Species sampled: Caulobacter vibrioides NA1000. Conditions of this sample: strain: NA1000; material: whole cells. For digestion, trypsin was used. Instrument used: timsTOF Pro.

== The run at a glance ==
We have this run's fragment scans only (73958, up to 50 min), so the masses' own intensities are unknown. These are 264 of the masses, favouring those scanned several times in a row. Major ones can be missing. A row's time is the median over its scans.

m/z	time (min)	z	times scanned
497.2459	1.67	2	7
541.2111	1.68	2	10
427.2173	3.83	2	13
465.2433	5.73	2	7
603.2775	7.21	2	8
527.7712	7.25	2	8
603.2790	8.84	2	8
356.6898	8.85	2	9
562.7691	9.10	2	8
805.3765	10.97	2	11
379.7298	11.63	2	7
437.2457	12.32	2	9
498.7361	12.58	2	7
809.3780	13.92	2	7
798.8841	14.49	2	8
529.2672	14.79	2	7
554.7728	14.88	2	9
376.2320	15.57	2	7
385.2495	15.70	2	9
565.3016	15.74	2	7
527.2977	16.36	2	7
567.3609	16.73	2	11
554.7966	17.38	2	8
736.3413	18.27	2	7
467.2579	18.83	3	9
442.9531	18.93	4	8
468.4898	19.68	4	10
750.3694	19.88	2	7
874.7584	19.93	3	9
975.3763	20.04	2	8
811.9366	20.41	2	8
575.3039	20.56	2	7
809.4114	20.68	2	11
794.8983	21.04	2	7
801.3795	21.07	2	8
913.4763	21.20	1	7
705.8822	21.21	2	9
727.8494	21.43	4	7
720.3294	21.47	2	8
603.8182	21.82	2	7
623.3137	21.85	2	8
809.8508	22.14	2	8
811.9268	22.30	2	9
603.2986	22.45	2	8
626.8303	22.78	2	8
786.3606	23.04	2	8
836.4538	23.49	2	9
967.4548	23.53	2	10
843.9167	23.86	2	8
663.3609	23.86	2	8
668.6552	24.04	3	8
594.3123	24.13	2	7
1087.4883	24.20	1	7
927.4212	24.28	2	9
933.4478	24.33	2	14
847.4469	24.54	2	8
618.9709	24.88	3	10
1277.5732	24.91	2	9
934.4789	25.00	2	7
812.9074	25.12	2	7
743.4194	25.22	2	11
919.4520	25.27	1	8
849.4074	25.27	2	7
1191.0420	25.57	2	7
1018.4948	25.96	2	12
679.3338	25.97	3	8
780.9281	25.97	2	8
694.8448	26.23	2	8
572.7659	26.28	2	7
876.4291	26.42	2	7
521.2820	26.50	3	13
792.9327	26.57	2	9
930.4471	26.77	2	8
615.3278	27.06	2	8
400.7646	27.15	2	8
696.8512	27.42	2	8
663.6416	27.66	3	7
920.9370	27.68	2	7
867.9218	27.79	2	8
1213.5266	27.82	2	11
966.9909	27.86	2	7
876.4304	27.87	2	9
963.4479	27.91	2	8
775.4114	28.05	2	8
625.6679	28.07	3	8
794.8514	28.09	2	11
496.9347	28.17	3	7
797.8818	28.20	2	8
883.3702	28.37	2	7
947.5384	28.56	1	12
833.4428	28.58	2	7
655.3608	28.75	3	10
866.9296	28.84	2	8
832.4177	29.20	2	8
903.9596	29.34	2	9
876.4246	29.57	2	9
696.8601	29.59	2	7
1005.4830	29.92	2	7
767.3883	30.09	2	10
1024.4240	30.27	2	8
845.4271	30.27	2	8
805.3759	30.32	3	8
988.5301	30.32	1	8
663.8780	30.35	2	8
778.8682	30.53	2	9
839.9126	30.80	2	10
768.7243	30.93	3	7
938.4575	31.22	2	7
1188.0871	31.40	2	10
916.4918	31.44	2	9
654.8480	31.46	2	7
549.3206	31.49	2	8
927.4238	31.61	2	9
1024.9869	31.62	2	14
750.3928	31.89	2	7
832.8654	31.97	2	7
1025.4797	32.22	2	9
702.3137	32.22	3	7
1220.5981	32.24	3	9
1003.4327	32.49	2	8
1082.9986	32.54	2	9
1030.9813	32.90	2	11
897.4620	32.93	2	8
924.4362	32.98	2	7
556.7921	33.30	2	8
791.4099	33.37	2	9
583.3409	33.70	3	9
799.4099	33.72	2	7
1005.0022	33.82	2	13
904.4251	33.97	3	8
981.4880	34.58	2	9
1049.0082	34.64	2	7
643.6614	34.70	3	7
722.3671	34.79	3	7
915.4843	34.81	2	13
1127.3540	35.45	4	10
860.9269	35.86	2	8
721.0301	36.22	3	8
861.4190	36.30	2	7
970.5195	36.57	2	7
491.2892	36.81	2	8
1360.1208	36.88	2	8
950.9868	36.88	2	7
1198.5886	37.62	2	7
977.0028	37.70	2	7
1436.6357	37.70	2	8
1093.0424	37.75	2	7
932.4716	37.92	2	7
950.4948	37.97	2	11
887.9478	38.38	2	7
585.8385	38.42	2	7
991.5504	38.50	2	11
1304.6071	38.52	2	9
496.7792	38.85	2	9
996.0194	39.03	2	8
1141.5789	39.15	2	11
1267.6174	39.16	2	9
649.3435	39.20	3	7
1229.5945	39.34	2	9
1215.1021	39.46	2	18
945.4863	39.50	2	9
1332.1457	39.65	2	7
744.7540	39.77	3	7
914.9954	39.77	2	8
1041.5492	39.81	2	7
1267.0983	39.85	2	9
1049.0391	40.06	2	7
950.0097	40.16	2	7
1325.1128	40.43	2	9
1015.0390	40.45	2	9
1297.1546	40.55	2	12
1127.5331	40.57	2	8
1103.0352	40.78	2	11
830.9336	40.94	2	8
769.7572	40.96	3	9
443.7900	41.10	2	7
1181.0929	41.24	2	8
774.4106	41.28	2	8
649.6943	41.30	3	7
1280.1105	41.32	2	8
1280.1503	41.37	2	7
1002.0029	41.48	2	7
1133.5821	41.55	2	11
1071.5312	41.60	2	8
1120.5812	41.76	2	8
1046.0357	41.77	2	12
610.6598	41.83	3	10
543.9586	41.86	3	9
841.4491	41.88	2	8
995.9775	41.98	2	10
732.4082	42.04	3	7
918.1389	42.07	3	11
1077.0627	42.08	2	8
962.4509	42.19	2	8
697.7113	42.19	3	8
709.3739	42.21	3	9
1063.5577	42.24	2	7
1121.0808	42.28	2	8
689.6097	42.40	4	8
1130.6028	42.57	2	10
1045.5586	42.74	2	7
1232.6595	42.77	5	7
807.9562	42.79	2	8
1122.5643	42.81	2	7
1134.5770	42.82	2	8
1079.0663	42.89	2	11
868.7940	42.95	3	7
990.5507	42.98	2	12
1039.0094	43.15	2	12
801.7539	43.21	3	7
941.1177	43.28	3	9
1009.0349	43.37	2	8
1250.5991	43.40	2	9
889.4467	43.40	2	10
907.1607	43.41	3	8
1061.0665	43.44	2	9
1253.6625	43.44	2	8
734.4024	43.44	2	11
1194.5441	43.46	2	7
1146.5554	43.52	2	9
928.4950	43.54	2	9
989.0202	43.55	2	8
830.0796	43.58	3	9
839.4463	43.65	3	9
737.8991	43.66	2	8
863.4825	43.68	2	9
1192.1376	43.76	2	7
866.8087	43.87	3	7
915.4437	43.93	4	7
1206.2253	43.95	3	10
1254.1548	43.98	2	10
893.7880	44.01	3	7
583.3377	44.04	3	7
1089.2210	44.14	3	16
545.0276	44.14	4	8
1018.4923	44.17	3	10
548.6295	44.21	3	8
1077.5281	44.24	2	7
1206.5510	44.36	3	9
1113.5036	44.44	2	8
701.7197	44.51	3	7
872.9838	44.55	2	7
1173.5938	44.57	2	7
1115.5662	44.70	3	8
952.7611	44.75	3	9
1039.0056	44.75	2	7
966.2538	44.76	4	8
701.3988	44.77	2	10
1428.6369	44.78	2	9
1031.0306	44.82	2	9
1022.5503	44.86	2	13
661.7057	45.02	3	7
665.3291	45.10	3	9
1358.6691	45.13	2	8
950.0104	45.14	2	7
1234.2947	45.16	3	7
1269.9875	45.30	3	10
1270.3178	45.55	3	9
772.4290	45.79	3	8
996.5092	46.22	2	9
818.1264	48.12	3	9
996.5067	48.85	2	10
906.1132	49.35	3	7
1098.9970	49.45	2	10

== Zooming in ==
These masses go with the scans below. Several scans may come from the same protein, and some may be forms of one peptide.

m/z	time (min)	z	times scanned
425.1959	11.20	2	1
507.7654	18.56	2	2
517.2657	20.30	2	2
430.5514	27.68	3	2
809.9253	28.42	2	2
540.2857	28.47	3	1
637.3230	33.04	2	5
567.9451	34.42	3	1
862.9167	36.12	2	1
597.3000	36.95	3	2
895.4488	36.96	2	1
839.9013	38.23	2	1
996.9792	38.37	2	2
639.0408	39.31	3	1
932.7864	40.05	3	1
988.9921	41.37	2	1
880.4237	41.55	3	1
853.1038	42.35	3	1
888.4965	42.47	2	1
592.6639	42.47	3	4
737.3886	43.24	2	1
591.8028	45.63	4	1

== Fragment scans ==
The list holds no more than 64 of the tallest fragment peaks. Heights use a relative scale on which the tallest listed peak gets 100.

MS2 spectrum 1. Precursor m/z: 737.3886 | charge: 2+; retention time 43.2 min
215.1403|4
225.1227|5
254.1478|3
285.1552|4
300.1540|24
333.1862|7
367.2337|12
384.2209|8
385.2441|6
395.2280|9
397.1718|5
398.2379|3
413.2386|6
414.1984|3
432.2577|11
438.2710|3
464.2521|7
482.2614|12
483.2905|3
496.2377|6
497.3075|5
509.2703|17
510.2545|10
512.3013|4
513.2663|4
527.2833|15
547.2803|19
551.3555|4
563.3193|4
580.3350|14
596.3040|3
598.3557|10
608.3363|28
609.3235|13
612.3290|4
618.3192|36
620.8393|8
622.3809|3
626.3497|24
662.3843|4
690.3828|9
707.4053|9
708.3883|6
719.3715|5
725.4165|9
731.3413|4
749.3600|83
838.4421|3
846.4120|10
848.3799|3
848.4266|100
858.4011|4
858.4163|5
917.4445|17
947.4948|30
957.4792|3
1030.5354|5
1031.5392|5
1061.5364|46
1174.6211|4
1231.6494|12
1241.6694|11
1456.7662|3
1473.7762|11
Candidate: ELGLNVVMADVTGR
Assignment confidence: confident
Peak identities: 215.1403 (a2); 225.1227 (b2-H2O); 285.1552 (GLN internal); 300.1540 (b3); 333.1862 (y3); 384.2209 (GLNV internal); 385.2441 (a4); 395.2280 (b4-H2O); 398.2379 (LGLN internal); 413.2386 (b4); 432.2577 (y4); 509.2703 (b5-H2O); 510.2545 (b5-NH3); 527.2833 (b5); 547.2803 (y5); 598.3557 (a6); 608.3363 (b6-H2O); 609.3235 (b6-NH3); 618.3192 (y6); 626.3497 (b6); 707.4053 (b7-H2O); 708.3883 (b7-NH3); 725.4165 (b7); 731.3413 (y7-H2O); 749.3600 (y7); 838.4421 (b8-H2O); 848.4266 (y8); 947.4948 (y9); 1061.5364 (y10); 1174.6211 (y11); 1231.6494 (y12); 1473.7762 (prec)

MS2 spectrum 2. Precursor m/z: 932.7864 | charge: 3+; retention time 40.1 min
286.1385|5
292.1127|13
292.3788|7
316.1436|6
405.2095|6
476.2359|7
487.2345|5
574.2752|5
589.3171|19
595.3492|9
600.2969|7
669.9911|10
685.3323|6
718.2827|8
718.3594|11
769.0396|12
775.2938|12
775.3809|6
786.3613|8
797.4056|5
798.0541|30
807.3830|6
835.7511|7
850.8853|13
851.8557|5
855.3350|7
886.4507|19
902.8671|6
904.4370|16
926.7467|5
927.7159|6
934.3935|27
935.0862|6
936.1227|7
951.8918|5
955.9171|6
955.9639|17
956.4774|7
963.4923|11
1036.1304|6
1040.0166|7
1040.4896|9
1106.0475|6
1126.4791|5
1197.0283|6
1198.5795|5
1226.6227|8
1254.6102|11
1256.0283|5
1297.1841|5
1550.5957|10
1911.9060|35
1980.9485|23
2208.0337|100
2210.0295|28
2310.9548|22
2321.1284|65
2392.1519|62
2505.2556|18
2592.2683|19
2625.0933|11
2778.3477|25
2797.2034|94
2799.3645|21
Candidate: unknown

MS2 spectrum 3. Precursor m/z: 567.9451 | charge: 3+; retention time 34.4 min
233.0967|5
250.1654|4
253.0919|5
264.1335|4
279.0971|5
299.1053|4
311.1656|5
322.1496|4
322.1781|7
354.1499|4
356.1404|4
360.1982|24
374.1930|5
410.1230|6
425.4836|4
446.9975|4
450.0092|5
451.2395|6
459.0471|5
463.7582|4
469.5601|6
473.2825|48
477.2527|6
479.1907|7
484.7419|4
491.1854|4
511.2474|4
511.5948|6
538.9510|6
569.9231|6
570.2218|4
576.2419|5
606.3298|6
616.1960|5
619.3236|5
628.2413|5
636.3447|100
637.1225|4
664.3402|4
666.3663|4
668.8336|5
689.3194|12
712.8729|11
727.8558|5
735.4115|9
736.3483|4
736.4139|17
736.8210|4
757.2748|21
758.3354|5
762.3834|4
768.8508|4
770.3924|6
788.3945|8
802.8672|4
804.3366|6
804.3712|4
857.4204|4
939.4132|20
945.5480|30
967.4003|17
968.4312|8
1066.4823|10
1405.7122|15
Candidate: YDPDHEPLVYLQGR
Assignment confidence: confident
Peak identities: 253.0919 (DH internal); 279.0971 (b2); 360.1982 (y3); 473.2825 (y4); 479.1907 (PDHE internal); 576.2419 (PDHEP internal); 606.3298 (y10²⁺); 619.3236 (y5-NH3); 628.2413 (b5); 636.3447 (y5); 689.3194 (PDHEPL internal); 735.4115 (y6); 757.2748 (b6); 945.5480 (y8); 1066.4823 (b9); 1405.7122 (y12-H2O)

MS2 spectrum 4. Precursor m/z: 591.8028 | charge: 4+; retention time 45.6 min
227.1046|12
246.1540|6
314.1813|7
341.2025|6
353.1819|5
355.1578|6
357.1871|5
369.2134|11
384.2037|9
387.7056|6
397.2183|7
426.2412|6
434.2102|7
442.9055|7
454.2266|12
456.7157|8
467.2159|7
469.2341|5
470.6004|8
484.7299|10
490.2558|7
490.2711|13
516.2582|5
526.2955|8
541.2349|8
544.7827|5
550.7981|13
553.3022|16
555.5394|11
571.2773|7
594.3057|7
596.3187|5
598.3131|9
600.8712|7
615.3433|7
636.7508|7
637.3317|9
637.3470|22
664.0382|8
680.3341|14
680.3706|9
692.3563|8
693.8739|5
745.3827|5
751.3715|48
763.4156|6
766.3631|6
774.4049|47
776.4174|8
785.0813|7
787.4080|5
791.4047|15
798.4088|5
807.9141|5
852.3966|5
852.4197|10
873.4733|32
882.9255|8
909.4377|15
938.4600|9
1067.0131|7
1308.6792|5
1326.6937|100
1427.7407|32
Candidate: GPGGKPDAAWTPEQVVHFMLAR
Assignment confidence: confident
Peak identities: 246.1540 (y2); 355.1578 (PEQ internal); 384.2037 (VHF internal); 387.7056 (y6²⁺); 397.2183 (b5); 442.9055 (y11³⁺); 454.2266 (PEQV internal); 541.2349 (PDAAW internal); 550.7981 (y9²⁺); 637.3470 (y5); 680.3341 (b8); 751.3715 (b9); 774.4049 (y6); 798.4088 (y13-H2O²⁺); 873.4733 (y7); 1308.6792 (y11-H2O); 1326.6937 (y11); 1427.7407 (y12)

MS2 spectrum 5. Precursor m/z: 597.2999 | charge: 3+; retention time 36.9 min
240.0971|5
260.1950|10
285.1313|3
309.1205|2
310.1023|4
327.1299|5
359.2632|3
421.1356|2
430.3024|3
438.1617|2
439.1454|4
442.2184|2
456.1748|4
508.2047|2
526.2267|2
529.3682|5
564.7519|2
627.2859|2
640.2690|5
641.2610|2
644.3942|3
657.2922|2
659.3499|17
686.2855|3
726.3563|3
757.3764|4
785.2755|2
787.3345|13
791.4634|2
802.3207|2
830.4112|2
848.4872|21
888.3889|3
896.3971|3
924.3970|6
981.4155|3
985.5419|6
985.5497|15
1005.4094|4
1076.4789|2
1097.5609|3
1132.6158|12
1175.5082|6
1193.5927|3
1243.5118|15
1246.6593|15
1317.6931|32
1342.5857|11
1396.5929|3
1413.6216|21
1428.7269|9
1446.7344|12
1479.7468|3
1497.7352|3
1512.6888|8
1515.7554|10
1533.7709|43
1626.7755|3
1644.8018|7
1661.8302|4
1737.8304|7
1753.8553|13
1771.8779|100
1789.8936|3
Candidate: QQSEANFHGFDVAVLK
Assignment confidence: confident
Peak identities: 240.0971 (b2-NH3); 260.1950 (y2); 327.1299 (b3-NH3); 359.2632 (y3); 430.3024 (y4); 456.1748 (b4-NH3); 526.2267 (b5-H2O); 529.3682 (y5); 564.7519 (b10-H2O²⁺); 640.2690 (b6-H2O); 641.2610 (b6-NH3); 644.3942 (y6); 659.3499 (y12²⁺); 787.3345 (b7-H2O); 791.4634 (y7); 848.4872 (y8); 924.3970 (b8-H2O); 981.4155 (b9-H2O); 985.5497 (y9); 1132.6158 (y10); 1243.5118 (b11-H2O); 1246.6593 (y11); 1317.6931 (y12); 1342.5857 (b12-H2O); 1413.6216 (b13-H2O); 1428.7269 (y13-H2O); 1446.7344 (y13); 1512.6888 (b14-H2O); 1515.7554 (y14-H2O); 1533.7709 (y14); 1626.7755 (b15-NH3); 1644.8018 (y15-NH3); 1661.8302 (y15); 1789.8936 (prec)

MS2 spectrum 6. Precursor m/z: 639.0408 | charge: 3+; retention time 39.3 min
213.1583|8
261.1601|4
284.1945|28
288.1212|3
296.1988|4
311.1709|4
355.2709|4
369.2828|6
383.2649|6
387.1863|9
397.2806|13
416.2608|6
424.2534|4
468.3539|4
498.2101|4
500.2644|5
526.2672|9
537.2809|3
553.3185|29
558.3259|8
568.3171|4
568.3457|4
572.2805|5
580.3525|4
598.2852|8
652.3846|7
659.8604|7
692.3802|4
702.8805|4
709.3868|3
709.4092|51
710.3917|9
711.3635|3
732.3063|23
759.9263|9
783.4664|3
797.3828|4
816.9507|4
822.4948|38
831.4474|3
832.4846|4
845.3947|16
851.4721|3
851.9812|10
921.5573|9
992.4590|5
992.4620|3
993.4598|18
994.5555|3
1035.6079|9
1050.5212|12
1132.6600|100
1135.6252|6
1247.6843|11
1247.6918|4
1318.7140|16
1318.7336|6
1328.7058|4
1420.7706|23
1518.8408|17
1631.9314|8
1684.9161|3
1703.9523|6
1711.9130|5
Candidate: IVALVTADPNVLGVHQLR
Assignment confidence: confident
Peak identities: 213.1583 (b2); 284.1945 (b3); 288.1212 (TAD internal); 311.1709 (PNV internal); 369.2828 (a4); 383.2649 (VALV internal); 387.1863 (VTAD internal); 397.2806 (b4); 416.2608 (y3); 424.2534 (PNVL internal); 553.3185 (y4); 558.3259 (y10-NH3²⁺); 652.3846 (y5); 659.8604 (y12²⁺); 692.3802 (y6-NH3); 709.4092 (y6); 710.3917 (y13²⁺); 759.9263 (y14²⁺); 783.4664 (b8); 822.4948 (y7); 851.9812 (y16²⁺); 921.5573 (y8); 994.5555 (b10); 1035.6079 (y9); 1132.6600 (y10); 1247.6843 (y11); 1318.7140 (y12); 1518.8408 (y14); 1631.9314 (y15); 1684.9161 (y16-H2O)
Probable co-eluting peptide: GLLFIC[Carbamidomethyl]ANPDR/2 at m/z 638.33, with 572.2805 (y5); 732.3063 (y6); 845.3947 (y7); 992.4620 (y8)

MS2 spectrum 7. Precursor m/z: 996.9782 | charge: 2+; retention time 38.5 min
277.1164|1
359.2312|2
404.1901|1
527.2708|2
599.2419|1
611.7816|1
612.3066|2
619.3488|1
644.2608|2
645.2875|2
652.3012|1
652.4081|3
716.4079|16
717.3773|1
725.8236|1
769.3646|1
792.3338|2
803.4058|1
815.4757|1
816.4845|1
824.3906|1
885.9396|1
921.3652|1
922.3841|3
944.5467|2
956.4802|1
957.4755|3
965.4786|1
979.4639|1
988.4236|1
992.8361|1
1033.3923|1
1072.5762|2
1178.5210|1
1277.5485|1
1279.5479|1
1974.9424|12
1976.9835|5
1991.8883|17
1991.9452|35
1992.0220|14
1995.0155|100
Candidate: QQFEQMEEQVPLM[Oxidation]LAR
Assignment confidence: probable
Peak identities: 359.2312 (y3); 404.1901 (b3); 619.3488 (y5); 644.2608 (b5-NH3); 652.4081 (y6-CH4SO); 716.4079 (y6); 792.3338 (b6); 815.4757 (y7); 921.3652 (b7); 1033.3923 (b8-NH3); 1072.5762 (y9); 1277.5485 (b10)

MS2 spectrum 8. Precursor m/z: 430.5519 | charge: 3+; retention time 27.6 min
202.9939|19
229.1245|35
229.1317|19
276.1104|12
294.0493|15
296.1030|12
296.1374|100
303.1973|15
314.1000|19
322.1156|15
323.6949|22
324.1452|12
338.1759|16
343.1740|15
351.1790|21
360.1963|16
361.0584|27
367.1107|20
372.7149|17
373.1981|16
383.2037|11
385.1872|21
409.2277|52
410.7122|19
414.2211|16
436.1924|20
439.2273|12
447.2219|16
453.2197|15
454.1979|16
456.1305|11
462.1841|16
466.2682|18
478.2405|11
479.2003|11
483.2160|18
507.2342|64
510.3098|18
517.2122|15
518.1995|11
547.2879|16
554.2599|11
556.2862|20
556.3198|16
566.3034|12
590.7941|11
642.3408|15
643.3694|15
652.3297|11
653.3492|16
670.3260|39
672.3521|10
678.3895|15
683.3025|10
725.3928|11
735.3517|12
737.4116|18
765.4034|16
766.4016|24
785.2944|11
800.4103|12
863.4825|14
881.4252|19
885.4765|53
Candidate: ASHLFNLM[Oxidation]NAR
Assignment confidence: confident
Peak identities: 229.1317 (y2-NH3); 296.1374 (b3); 343.1740 (y3-NH3); 360.1963 (y3); 383.2037 (b7-H2O²⁺); 507.2342 (y4); 556.2862 (b5); 556.3198 (y5-CH4SO); 652.3297 (b6-H2O); 670.3260 (b6); 765.4034 (b7-H2O); 881.4252 (y7)

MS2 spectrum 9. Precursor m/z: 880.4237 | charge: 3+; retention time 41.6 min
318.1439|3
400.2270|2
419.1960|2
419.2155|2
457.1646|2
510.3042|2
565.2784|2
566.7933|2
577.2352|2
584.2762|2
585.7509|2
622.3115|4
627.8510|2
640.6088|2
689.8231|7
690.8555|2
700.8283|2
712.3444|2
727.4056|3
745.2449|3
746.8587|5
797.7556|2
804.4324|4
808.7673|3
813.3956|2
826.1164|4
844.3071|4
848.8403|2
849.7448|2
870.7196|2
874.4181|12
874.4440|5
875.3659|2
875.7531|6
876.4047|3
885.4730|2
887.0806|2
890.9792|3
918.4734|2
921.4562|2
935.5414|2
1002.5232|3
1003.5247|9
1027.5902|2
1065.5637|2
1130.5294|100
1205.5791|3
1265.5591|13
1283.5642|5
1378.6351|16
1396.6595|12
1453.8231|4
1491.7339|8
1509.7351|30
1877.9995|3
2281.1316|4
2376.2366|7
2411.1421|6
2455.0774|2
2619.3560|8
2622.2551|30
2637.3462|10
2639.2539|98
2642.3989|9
Candidate: QTEDC[Carbamidomethyl]QVTAHLLIPGYTFTGMTR
Assignment confidence: confident
Peak identities: 318.1439 (PGY internal); 419.1960 (PGYT internal); 457.1646 (b4-NH3); 565.2784 (y5); 577.2352 (b10-NH3²⁺); 585.7509 (b10²⁺); 622.3115 (y11²⁺); 689.8231 (b12-H2O²⁺); 712.3444 (y6); 745.2449 (b6-NH3); 746.8587 (b13-NH3²⁺); 813.3956 (y7); 844.3071 (b7-NH3); 874.4181 (prec-H2O³⁺); 1003.5247 (y18²⁺); 1130.5294 (y10); 1205.5791 (y21²⁺); 1265.5591 (b11-H2O); 1283.5642 (b11); 1378.6351 (b12-H2O); 1396.6595 (b12); 1491.7339 (b13-H2O); 1509.7351 (b13); 1877.9995 (y17); 2281.1316 (y20); 2639.2539 (prec)

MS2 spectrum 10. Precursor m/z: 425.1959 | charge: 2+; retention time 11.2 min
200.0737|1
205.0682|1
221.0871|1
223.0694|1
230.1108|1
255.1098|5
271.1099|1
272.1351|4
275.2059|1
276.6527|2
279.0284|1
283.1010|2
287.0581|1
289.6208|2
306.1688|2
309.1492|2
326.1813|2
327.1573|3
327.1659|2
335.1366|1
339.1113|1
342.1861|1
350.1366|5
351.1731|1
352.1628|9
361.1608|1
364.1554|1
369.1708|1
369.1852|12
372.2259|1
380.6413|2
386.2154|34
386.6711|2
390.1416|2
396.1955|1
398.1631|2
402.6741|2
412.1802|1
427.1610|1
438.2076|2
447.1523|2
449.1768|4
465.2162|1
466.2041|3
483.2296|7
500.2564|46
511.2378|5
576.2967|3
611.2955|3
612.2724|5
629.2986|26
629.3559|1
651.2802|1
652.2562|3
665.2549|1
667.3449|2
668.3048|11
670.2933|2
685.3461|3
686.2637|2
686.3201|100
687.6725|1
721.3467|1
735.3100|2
Candidate: YGENPNR
Assignment confidence: confident
Peak identities: 272.1351 (y2-NH3); 350.1366 (b3); 369.1852 (y3-NH3); 386.2154 (y3); 398.1631 (GENP internal); 447.1523 (b4-NH3); 483.2296 (y4-NH3); 500.2564 (y4); 612.2724 (y5-NH3); 629.2986 (y5); 668.3048 (y6-H2O); 686.3201 (y6)

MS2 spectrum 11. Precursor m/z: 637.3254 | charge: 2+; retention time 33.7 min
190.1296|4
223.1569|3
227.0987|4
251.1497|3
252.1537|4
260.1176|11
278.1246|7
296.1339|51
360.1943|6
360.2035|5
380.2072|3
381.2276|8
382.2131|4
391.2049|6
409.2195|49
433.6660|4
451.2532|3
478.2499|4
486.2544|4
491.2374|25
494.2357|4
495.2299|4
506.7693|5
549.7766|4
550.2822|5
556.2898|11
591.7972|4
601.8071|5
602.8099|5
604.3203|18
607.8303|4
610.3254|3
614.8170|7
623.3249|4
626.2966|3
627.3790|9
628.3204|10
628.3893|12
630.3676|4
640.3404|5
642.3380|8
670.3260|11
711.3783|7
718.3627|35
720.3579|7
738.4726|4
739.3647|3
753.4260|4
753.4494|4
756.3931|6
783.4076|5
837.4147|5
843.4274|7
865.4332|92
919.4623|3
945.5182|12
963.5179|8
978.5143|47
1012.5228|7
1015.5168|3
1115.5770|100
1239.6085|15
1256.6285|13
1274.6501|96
Relative to scan 8, this peptide measures about 16.00 Da lighter. The peaks in common include scan 8's b3, b5, b6 and y3. Moved by the same mass: that scan's y4 to 491.2374, y7 to 865.4332.
Candidate: ASHLFNLMNAR
Assignment confidence: confident
Peak identities: 223.1569 (HL-CO internal); 251.1497 (HL internal); 278.1246 (b3-H2O); 296.1339 (b3); 360.2035 (y3); 391.2049 (b4-H2O); 409.2195 (b4); 491.2374 (y4); 549.7766 (y9-NH3²⁺); 550.2822 (y9-NH3²⁺ M+1); 556.2898 (b5); 601.8071 (y10²⁺); 604.3203 (y5); 628.3204 (prec-H2O²⁺); 642.3380 (a6); 670.3260 (b6); 718.3627 (y6); 783.4076 (b7); 865.4332 (y7); 978.5143 (y8); 1115.5770 (y9)

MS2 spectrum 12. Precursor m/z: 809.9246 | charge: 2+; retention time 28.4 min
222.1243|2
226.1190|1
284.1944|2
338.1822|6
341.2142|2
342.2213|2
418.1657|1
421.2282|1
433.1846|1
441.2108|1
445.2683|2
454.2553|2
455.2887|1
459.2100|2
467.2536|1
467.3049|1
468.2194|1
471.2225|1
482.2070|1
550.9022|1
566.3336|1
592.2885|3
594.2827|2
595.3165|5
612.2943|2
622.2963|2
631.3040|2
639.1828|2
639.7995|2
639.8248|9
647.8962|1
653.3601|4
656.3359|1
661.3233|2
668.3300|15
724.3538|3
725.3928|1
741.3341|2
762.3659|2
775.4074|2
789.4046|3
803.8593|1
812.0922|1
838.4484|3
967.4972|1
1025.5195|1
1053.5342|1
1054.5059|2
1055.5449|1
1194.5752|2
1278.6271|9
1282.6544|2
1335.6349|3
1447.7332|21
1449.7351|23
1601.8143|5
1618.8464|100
Candidate: AVIGPQSELEKEYR
Assignment confidence: confident
Peak identities: 284.1944 (b3); 338.1822 (y2); 341.2142 (b4); 459.2100 (SELE internal); 566.3336 (b6); 595.3165 (y4); 631.3040 (y10-NH3²⁺); 639.8248 (y10²⁺); 653.3601 (b7); 668.3300 (y11²⁺); 724.3538 (y5); 1053.5342 (y8); 1278.6271 (y10); 1335.6349 (y11); 1618.8464 (prec)

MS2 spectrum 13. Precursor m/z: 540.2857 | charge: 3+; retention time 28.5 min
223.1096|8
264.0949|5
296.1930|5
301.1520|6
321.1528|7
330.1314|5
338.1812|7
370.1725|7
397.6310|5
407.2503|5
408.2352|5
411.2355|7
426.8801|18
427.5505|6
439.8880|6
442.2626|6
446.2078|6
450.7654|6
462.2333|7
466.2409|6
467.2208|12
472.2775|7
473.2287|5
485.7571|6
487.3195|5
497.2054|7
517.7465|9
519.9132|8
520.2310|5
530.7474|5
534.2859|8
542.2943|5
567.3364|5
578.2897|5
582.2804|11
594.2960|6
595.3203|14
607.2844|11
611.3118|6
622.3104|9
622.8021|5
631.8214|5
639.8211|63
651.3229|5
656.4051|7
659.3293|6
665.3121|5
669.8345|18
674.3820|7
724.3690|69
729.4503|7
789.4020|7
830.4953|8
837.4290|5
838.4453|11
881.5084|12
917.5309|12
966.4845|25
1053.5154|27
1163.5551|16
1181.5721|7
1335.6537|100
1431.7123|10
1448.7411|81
Same neutral mass as scan 12, in a different charge state and at about the same time. Shared peaks include scan 12's y2, y4, y5, y8, y10²⁺ and y11.
Candidate: AVIGPQSELEKEYR
Assignment confidence: confident
Peak identities: 321.1528 (y2-NH3); 338.1812 (y2); 370.1725 (GPQS internal); 467.2208 (y3); 534.2859 (prec-H2O³⁺); 578.2897 (y4-NH3); 582.2804 (y9-H2O²⁺); 595.3203 (y4); 639.8211 (y10²⁺); 659.3293 (y11-H2O²⁺); 724.3690 (y5); 966.4845 (y7); 1053.5154 (y8); 1163.5551 (y9-H2O); 1181.5721 (y9); 1335.6537 (y11); 1431.7123 (y12-NH3); 1448.7411 (y12)
Probable co-eluting peptide: YSTEIVLQK/2 at m/z 540.80, with 487.3195 (y4); 729.4503 (y6); 830.4953 (y7); 917.5309 (y8)

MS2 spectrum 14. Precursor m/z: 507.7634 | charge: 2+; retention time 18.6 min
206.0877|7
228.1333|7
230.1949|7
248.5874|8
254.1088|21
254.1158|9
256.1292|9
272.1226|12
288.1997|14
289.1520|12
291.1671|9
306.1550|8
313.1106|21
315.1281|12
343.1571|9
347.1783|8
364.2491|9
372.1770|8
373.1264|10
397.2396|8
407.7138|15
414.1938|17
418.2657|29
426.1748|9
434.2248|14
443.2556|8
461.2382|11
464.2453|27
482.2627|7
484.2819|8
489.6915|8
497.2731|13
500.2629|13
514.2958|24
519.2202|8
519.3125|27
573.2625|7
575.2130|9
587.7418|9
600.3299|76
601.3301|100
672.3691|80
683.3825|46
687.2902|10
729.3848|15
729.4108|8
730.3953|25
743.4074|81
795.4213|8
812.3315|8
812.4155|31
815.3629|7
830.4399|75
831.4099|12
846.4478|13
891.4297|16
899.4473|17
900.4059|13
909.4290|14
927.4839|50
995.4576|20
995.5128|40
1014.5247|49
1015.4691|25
Candidate: SPSAASPEIR
Assignment confidence: confident
Peak identities: 254.1158 (b3-H2O); 256.1292 (PSA internal); 272.1226 (b3); 288.1997 (y2); 343.1571 (b4); 414.1938 (b5); 464.2453 (y9²⁺); 497.2731 (y4-NH3); 514.2958 (y4); 601.3301 (y5); 672.3691 (y6); 743.4074 (y7); 812.4155 (y8-H2O); 830.4399 (y8); 927.4839 (y9)

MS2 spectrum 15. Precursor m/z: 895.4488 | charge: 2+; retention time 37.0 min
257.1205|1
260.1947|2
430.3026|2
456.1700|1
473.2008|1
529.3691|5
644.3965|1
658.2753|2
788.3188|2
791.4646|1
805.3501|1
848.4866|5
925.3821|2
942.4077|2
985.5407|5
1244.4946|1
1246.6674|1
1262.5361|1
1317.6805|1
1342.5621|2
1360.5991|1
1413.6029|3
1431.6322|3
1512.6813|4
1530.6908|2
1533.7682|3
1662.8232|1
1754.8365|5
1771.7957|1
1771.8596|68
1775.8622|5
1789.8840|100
The same neutral mass as scan 5, in a different charge state and at about the same time. Recurring here: scan 5's y5, y6, y7, y8, y9, y11, y12 and y14.
Candidate: QQSEANFHGFDVAVLK
Assignment confidence: confident
Peak identities: 257.1205 (b2); 260.1947 (y2); 430.3026 (y4); 456.1700 (b4-NH3); 473.2008 (b4); 529.3691 (y5); 644.3965 (y6); 658.2753 (b6); 788.3188 (b7-NH3); 791.4646 (y7); 805.3501 (b7); 848.4866 (y8); 925.3821 (b8-NH3); 942.4077 (b8); 985.5407 (y9); 1244.4946 (b11-NH3); 1246.6674 (y11); 1317.6805 (y12); 1342.5621 (b12-H2O); 1360.5991 (b12); 1413.6029 (b13-H2O); 1431.6322 (b13); 1512.6813 (b14-H2O); 1530.6908 (b14); 1533.7682 (y14); 1789.8840 (prec)

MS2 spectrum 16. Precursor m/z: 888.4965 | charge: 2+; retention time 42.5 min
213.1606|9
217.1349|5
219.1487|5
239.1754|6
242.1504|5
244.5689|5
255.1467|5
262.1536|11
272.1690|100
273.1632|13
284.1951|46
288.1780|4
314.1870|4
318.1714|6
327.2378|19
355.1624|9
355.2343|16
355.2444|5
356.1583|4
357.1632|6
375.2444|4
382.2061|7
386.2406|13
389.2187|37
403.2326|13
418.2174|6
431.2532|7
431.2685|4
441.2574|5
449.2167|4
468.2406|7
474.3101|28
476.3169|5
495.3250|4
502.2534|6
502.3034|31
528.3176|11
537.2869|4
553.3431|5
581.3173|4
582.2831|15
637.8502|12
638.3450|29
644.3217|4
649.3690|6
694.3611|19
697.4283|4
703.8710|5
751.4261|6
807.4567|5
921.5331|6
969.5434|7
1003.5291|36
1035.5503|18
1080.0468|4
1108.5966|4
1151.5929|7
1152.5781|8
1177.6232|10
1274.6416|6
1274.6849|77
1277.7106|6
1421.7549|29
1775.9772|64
Candidate: VLAAFPAADLIIHGDPR
Assignment confidence: confident
Peak identities: 213.1606 (b2); 255.1467 (y2-NH3); 272.1690 (y2); 284.1951 (b3); 327.2378 (a4); 355.1624 (PAAD internal); 355.2343 (b4); 403.2326 (LAAF internal); 474.3101 (a5); 502.3034 (b5); 637.8502 (y12²⁺); 694.3611 (y6); 807.4567 (y7); 969.5434 (b10); 1035.5503 (y9); 1177.6232 (y11); 1274.6849 (y12); 1421.7549 (y13); 1775.9772 (prec)

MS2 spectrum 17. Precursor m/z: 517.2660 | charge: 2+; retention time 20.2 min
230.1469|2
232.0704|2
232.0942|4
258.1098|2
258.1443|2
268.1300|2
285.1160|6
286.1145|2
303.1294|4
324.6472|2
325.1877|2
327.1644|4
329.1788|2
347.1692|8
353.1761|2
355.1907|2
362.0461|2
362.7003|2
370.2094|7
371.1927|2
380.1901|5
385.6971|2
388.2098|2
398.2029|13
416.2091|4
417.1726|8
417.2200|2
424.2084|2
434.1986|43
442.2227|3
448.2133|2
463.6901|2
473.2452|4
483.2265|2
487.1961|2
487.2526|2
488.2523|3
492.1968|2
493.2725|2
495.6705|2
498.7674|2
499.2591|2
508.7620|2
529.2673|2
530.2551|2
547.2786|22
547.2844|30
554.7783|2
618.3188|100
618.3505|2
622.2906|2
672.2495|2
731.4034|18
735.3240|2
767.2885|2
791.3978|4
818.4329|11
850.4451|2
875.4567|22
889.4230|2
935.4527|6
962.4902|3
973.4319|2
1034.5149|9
Candidate: ASGSIAISGDR
Assignment confidence: confident
Peak identities: 232.0942 (SGS internal); 258.1443 (GSI internal); 285.1160 (b4-H2O); 303.1294 (b4); 329.1788 (GSIA internal); 347.1692 (y3); 398.2029 (b5-H2O); 416.2091 (b5); 417.1726 (y4-NH3); 434.1986 (y4); 487.2526 (b6); 529.2673 (y5-H2O); 530.2551 (y5-NH3); 547.2844 (y5); 618.3188 (y6); 731.4034 (y7); 818.4329 (y8); 875.4567 (y9); 962.4902 (y10)

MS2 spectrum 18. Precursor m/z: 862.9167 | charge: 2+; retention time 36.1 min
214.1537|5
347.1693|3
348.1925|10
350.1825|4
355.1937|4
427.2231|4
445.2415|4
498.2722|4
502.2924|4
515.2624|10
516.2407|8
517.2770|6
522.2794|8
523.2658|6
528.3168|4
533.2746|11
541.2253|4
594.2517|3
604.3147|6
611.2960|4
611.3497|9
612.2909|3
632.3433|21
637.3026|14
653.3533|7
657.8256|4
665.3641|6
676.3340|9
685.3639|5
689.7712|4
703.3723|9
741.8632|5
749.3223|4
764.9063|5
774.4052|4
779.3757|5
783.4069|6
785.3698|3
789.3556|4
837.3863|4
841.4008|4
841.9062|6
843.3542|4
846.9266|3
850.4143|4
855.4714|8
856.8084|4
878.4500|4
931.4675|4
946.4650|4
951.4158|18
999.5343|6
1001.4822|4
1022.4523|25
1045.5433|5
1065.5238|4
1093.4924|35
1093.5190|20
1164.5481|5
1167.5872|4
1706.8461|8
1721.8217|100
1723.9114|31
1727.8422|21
Candidate: TFVGQVAAGDAADEAFR
Assignment confidence: probable
Peak identities: 348.1925 (b3); 515.2624 (b5-H2O); 516.2407 (b5-NH3); 533.2746 (b5); 632.3433 (b6); 637.3026 (y5); 685.3639 (b7-H2O); 703.3723 (b7); 774.4052 (b8); 779.3757 (y7); 946.4650 (b10); 951.4158 (y9); 1022.4523 (y10); 1093.4924 (y11)

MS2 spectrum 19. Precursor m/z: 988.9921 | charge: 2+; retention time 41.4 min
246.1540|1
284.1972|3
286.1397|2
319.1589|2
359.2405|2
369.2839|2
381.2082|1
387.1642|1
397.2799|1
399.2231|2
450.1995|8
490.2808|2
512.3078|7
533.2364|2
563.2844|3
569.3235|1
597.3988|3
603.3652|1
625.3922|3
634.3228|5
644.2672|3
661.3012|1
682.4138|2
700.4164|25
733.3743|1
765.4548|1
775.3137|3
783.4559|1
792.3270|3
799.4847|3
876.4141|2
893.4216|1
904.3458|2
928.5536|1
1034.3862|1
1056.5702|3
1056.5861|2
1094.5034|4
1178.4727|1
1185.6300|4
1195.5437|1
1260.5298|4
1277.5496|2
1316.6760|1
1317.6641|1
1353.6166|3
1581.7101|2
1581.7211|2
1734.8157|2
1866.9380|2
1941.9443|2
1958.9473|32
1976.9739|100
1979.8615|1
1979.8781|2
Relative to scan 7, the neutral mass is about 15.97 Da lighter. The peaks in common include scan 7's b6, b10 and y3. Shifted by that mass: that scan's y5 to 603.3652, y7 to 799.4847, y9 to 1056.5861.
Candidate: QQFEQMEEQVPLMLAR
Assignment confidence: probable
Peak identities: 246.1540 (y2); 359.2405 (y3); 387.1642 (b3-NH3); 490.2808 (y4); 533.2364 (b4); 603.3652 (y5); 644.2672 (b5-NH3); 661.3012 (b5); 700.4164 (y6); 775.3137 (b6-NH3); 792.3270 (b6); 799.4847 (y7); 904.3458 (b7-NH3); 1056.5861 (y9); 1178.4727 (b9); 1185.6300 (y10); 1260.5298 (b10-NH3); 1277.5496 (b10); 1316.6760 (y11)
Probable co-eluting peptide: IIGIDLGTTNSC[Carbamidomethyl]VAIMDGK/2 at m/z 989.50, with 284.1972 (b3); 319.1589 (y3); 397.2799 (b4); 450.1995 (y4); 512.3078 (b5); 563.2844 (y5); 625.3922 (b6); 634.3228 (y6); 682.4138 (b7); 783.4559 (b8); 893.4216 (y8); 1094.5034 (y10); 1195.5437 (y11); 1353.6166 (y13); 1581.7211 (y15)

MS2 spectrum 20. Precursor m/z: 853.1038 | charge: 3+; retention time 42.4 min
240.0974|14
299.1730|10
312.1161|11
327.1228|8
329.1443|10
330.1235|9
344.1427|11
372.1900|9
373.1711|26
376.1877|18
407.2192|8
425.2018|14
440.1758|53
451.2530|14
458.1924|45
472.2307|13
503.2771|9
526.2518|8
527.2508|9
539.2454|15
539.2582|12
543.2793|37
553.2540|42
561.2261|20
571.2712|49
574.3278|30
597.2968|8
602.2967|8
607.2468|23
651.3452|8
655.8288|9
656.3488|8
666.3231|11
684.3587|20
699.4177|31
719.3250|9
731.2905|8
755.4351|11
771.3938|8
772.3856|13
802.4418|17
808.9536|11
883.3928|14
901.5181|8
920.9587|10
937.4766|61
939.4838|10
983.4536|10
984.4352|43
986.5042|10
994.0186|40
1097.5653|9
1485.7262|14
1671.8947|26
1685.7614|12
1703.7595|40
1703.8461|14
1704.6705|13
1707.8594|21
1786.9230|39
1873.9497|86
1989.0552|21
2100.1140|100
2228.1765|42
Candidate: EAEQLISDGLVSIDGEVVEDVGRK
Assignment confidence: probable
Peak identities: 312.1161 (b3-H2O); 329.1443 (AEQ internal); 330.1235 (b3); 344.1427 (VED internal); 373.1711 (ISDG internal); 440.1758 (b4-H2O); 451.2530 (y8²⁺); 458.1924 (b4); 543.2793 (a5); 553.2540 (b5-H2O); 571.2712 (b5); 574.3278 (y5); 684.3587 (b6); 771.3938 (b7); 802.4418 (y7); 901.5181 (y8); 937.4766 (y18²⁺); 994.0186 (y19²⁺); 1671.8947 (y16); 1786.9230 (y17); 1873.9497 (y18); 2100.1140 (y20); 2228.1765 (y21)

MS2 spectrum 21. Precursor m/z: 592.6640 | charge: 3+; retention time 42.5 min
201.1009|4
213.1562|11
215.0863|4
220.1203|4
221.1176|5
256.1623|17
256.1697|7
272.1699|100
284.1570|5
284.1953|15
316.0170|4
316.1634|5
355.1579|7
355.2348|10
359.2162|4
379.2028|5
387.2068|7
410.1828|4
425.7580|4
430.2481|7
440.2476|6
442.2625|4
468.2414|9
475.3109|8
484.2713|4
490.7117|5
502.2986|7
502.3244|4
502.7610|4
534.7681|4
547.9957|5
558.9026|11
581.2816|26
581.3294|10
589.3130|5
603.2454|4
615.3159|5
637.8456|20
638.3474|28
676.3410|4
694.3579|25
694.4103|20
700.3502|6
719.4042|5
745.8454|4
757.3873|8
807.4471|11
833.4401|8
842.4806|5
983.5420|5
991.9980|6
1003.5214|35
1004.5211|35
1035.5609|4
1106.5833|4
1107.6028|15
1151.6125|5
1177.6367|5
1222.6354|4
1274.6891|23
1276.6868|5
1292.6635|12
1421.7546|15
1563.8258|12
The same neutral mass as scan 16, in a different charge state and at about the same time. The peaks in common include scan 16's y2, y6, y7, y9, y11, y12, y12²⁺ and y13.
Candidate: VLAAFPAADLIIHGDPR
Assignment confidence: confident
Peak identities: 213.1562 (b2); 272.1699 (y2); 284.1953 (b3); 316.1634 (AFP internal); 355.1579 (PAAD internal); 355.2348 (b4); 468.2414 (PAADL internal); 502.2986 (b5); 581.2816 (y5); 581.3294 (PAADLI internal); 589.3130 (y11²⁺); 637.8456 (y12²⁺); 638.3474 (y12²⁺ M+1); 676.3410 (y6-H2O); 694.3579 (y6); 807.4471 (y7); 1035.5609 (y9); 1106.5833 (y10); 1177.6367 (y11); 1274.6891 (y12); 1421.7546 (y13); 1563.8258 (y15)

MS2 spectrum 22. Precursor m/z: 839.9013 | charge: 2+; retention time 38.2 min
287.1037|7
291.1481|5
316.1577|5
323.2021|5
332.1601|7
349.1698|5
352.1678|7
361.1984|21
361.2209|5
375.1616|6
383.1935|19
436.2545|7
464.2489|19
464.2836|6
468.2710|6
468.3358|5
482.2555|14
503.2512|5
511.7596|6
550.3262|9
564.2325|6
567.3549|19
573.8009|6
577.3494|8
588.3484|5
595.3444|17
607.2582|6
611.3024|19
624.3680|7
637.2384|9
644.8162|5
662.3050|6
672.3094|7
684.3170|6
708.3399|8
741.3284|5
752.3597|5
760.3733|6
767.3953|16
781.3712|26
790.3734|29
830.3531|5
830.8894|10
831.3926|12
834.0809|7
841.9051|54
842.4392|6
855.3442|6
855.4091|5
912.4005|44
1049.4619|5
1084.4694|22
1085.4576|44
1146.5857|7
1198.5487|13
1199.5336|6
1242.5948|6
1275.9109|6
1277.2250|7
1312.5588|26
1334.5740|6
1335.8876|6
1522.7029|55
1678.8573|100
Candidate: VGPLDLGDMPEGHWR
Assignment confidence: confident
Peak identities: 361.1984 (y2); 383.1935 (GPLD internal); 464.2489 (b5-H2O); 482.2555 (b5); 595.3444 (b6); 607.2582 (PEGHW internal); 611.3024 (PLDLGD internal); 684.3170 (y5); 767.3953 (b8); 781.3712 (y6); 790.3734 (y14²⁺); 830.8894 (prec-H2O²⁺); 831.3926 (prec-NH3²⁺); 912.4005 (y7); 1084.4694 (y9); 1312.5588 (y11); 1522.7029 (y13)

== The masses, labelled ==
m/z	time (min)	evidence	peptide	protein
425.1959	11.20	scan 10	YGENPNR	glyQ
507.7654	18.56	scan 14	SPSAASPEIR	Cation efflux family transporter (A0A0H3CFU7)
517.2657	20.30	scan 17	ASGSIAISGDR	Cation efflux family transporter (A0A0H3CFU7)
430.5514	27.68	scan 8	ASHLFNLM[Oxidation]NAR	glyQ
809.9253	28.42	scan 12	AVIGPQSELEKEYR	Dual-specificity RNA pseudouridine synthase RluF (A0A0H3C4W2)
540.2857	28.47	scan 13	AVIGPQSELEKEYR	Dual-specificity RNA pseudouridine synthase RluF (A0A0H3C4W2)
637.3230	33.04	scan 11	ASHLFNLMNAR	glyQ
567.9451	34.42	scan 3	YDPDHEPLVYLQGR	FMN reductase (A0A0H3CAG3)
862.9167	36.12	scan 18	TFVGQVAAGDAADEAFR	Secreted protein (A0A0H3C573)
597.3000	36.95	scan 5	QQSEANFHGFDVAVLK	glyQ
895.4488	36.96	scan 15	QQSEANFHGFDVAVLK	glyQ
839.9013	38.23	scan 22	VGPLDLGDMPEGHWR	Dual-specificity RNA pseudouridine synthase RluF (A0A0H3C4W2)
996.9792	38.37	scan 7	QQFEQMEEQVPLM[Oxidation]LAR	glyQ
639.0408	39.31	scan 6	IVALVTADPNVLGVHQLR	Cation efflux family transporter (A0A0H3CFU7)
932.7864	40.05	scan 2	unlabelled	-
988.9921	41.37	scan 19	QQFEQMEEQVPLMLAR	glyQ
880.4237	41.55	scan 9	QTEDC[Carbamidomethyl]QVTAHLLIPGYTFTGMTR	Short chain dehydrogenase (A0A0H3CG21)
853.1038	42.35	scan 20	EAEQLISDGLVSIDGEVVEDVGRK	Dual-specificity RNA pseudouridine synthase RluF (A0A0H3C4W2)
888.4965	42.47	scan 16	VLAAFPAADLIIHGDPR	Cation efflux family transporter (A0A0H3CFU7)
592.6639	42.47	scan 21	VLAAFPAADLIIHGDPR	Cation efflux family transporter (A0A0H3CFU7)
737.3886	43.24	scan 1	ELGLNVVMADVTGR	Short chain dehydrogenase (A0A0H3CG21)
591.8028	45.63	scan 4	GPGGKPDAAWTPEQVVHFMLAR	Short chain dehydrogenase (A0A0H3CG21)

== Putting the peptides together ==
- Scans 1, 4 and 9: 3 peptides of Short chain dehydrogenase (CCNA_03799, A0A0H3CG21). These scans cover residues 60-73, 202-224 and 226-247 of its 307 residues.
- Scans 5, 7, 8, 10, 11, 15 and 19: 4 peptides of Glycine--tRNA ligase alpha subunit (glyQ, B8H516). These scans cover residues 70-76, 207-238 and 256-266 of its 299 residues.
- Scans 6, 14, 16, 17 and 21: 4 peptides of Cation efflux family transporter (CCNA_03756, A0A0H3CFU7). These scans cover residues 2-11, 146-156, 224-241 and 277-293 of its 309 residues.
- Scans 12, 13, 20 and 22: 3 peptides of Dual-specificity RNA pseudouridine synthase RluF (CCNA_00898, A0A0H3C4W2). These scans cover residues 29-52, 145-158 and 228-242 of its 255 residues.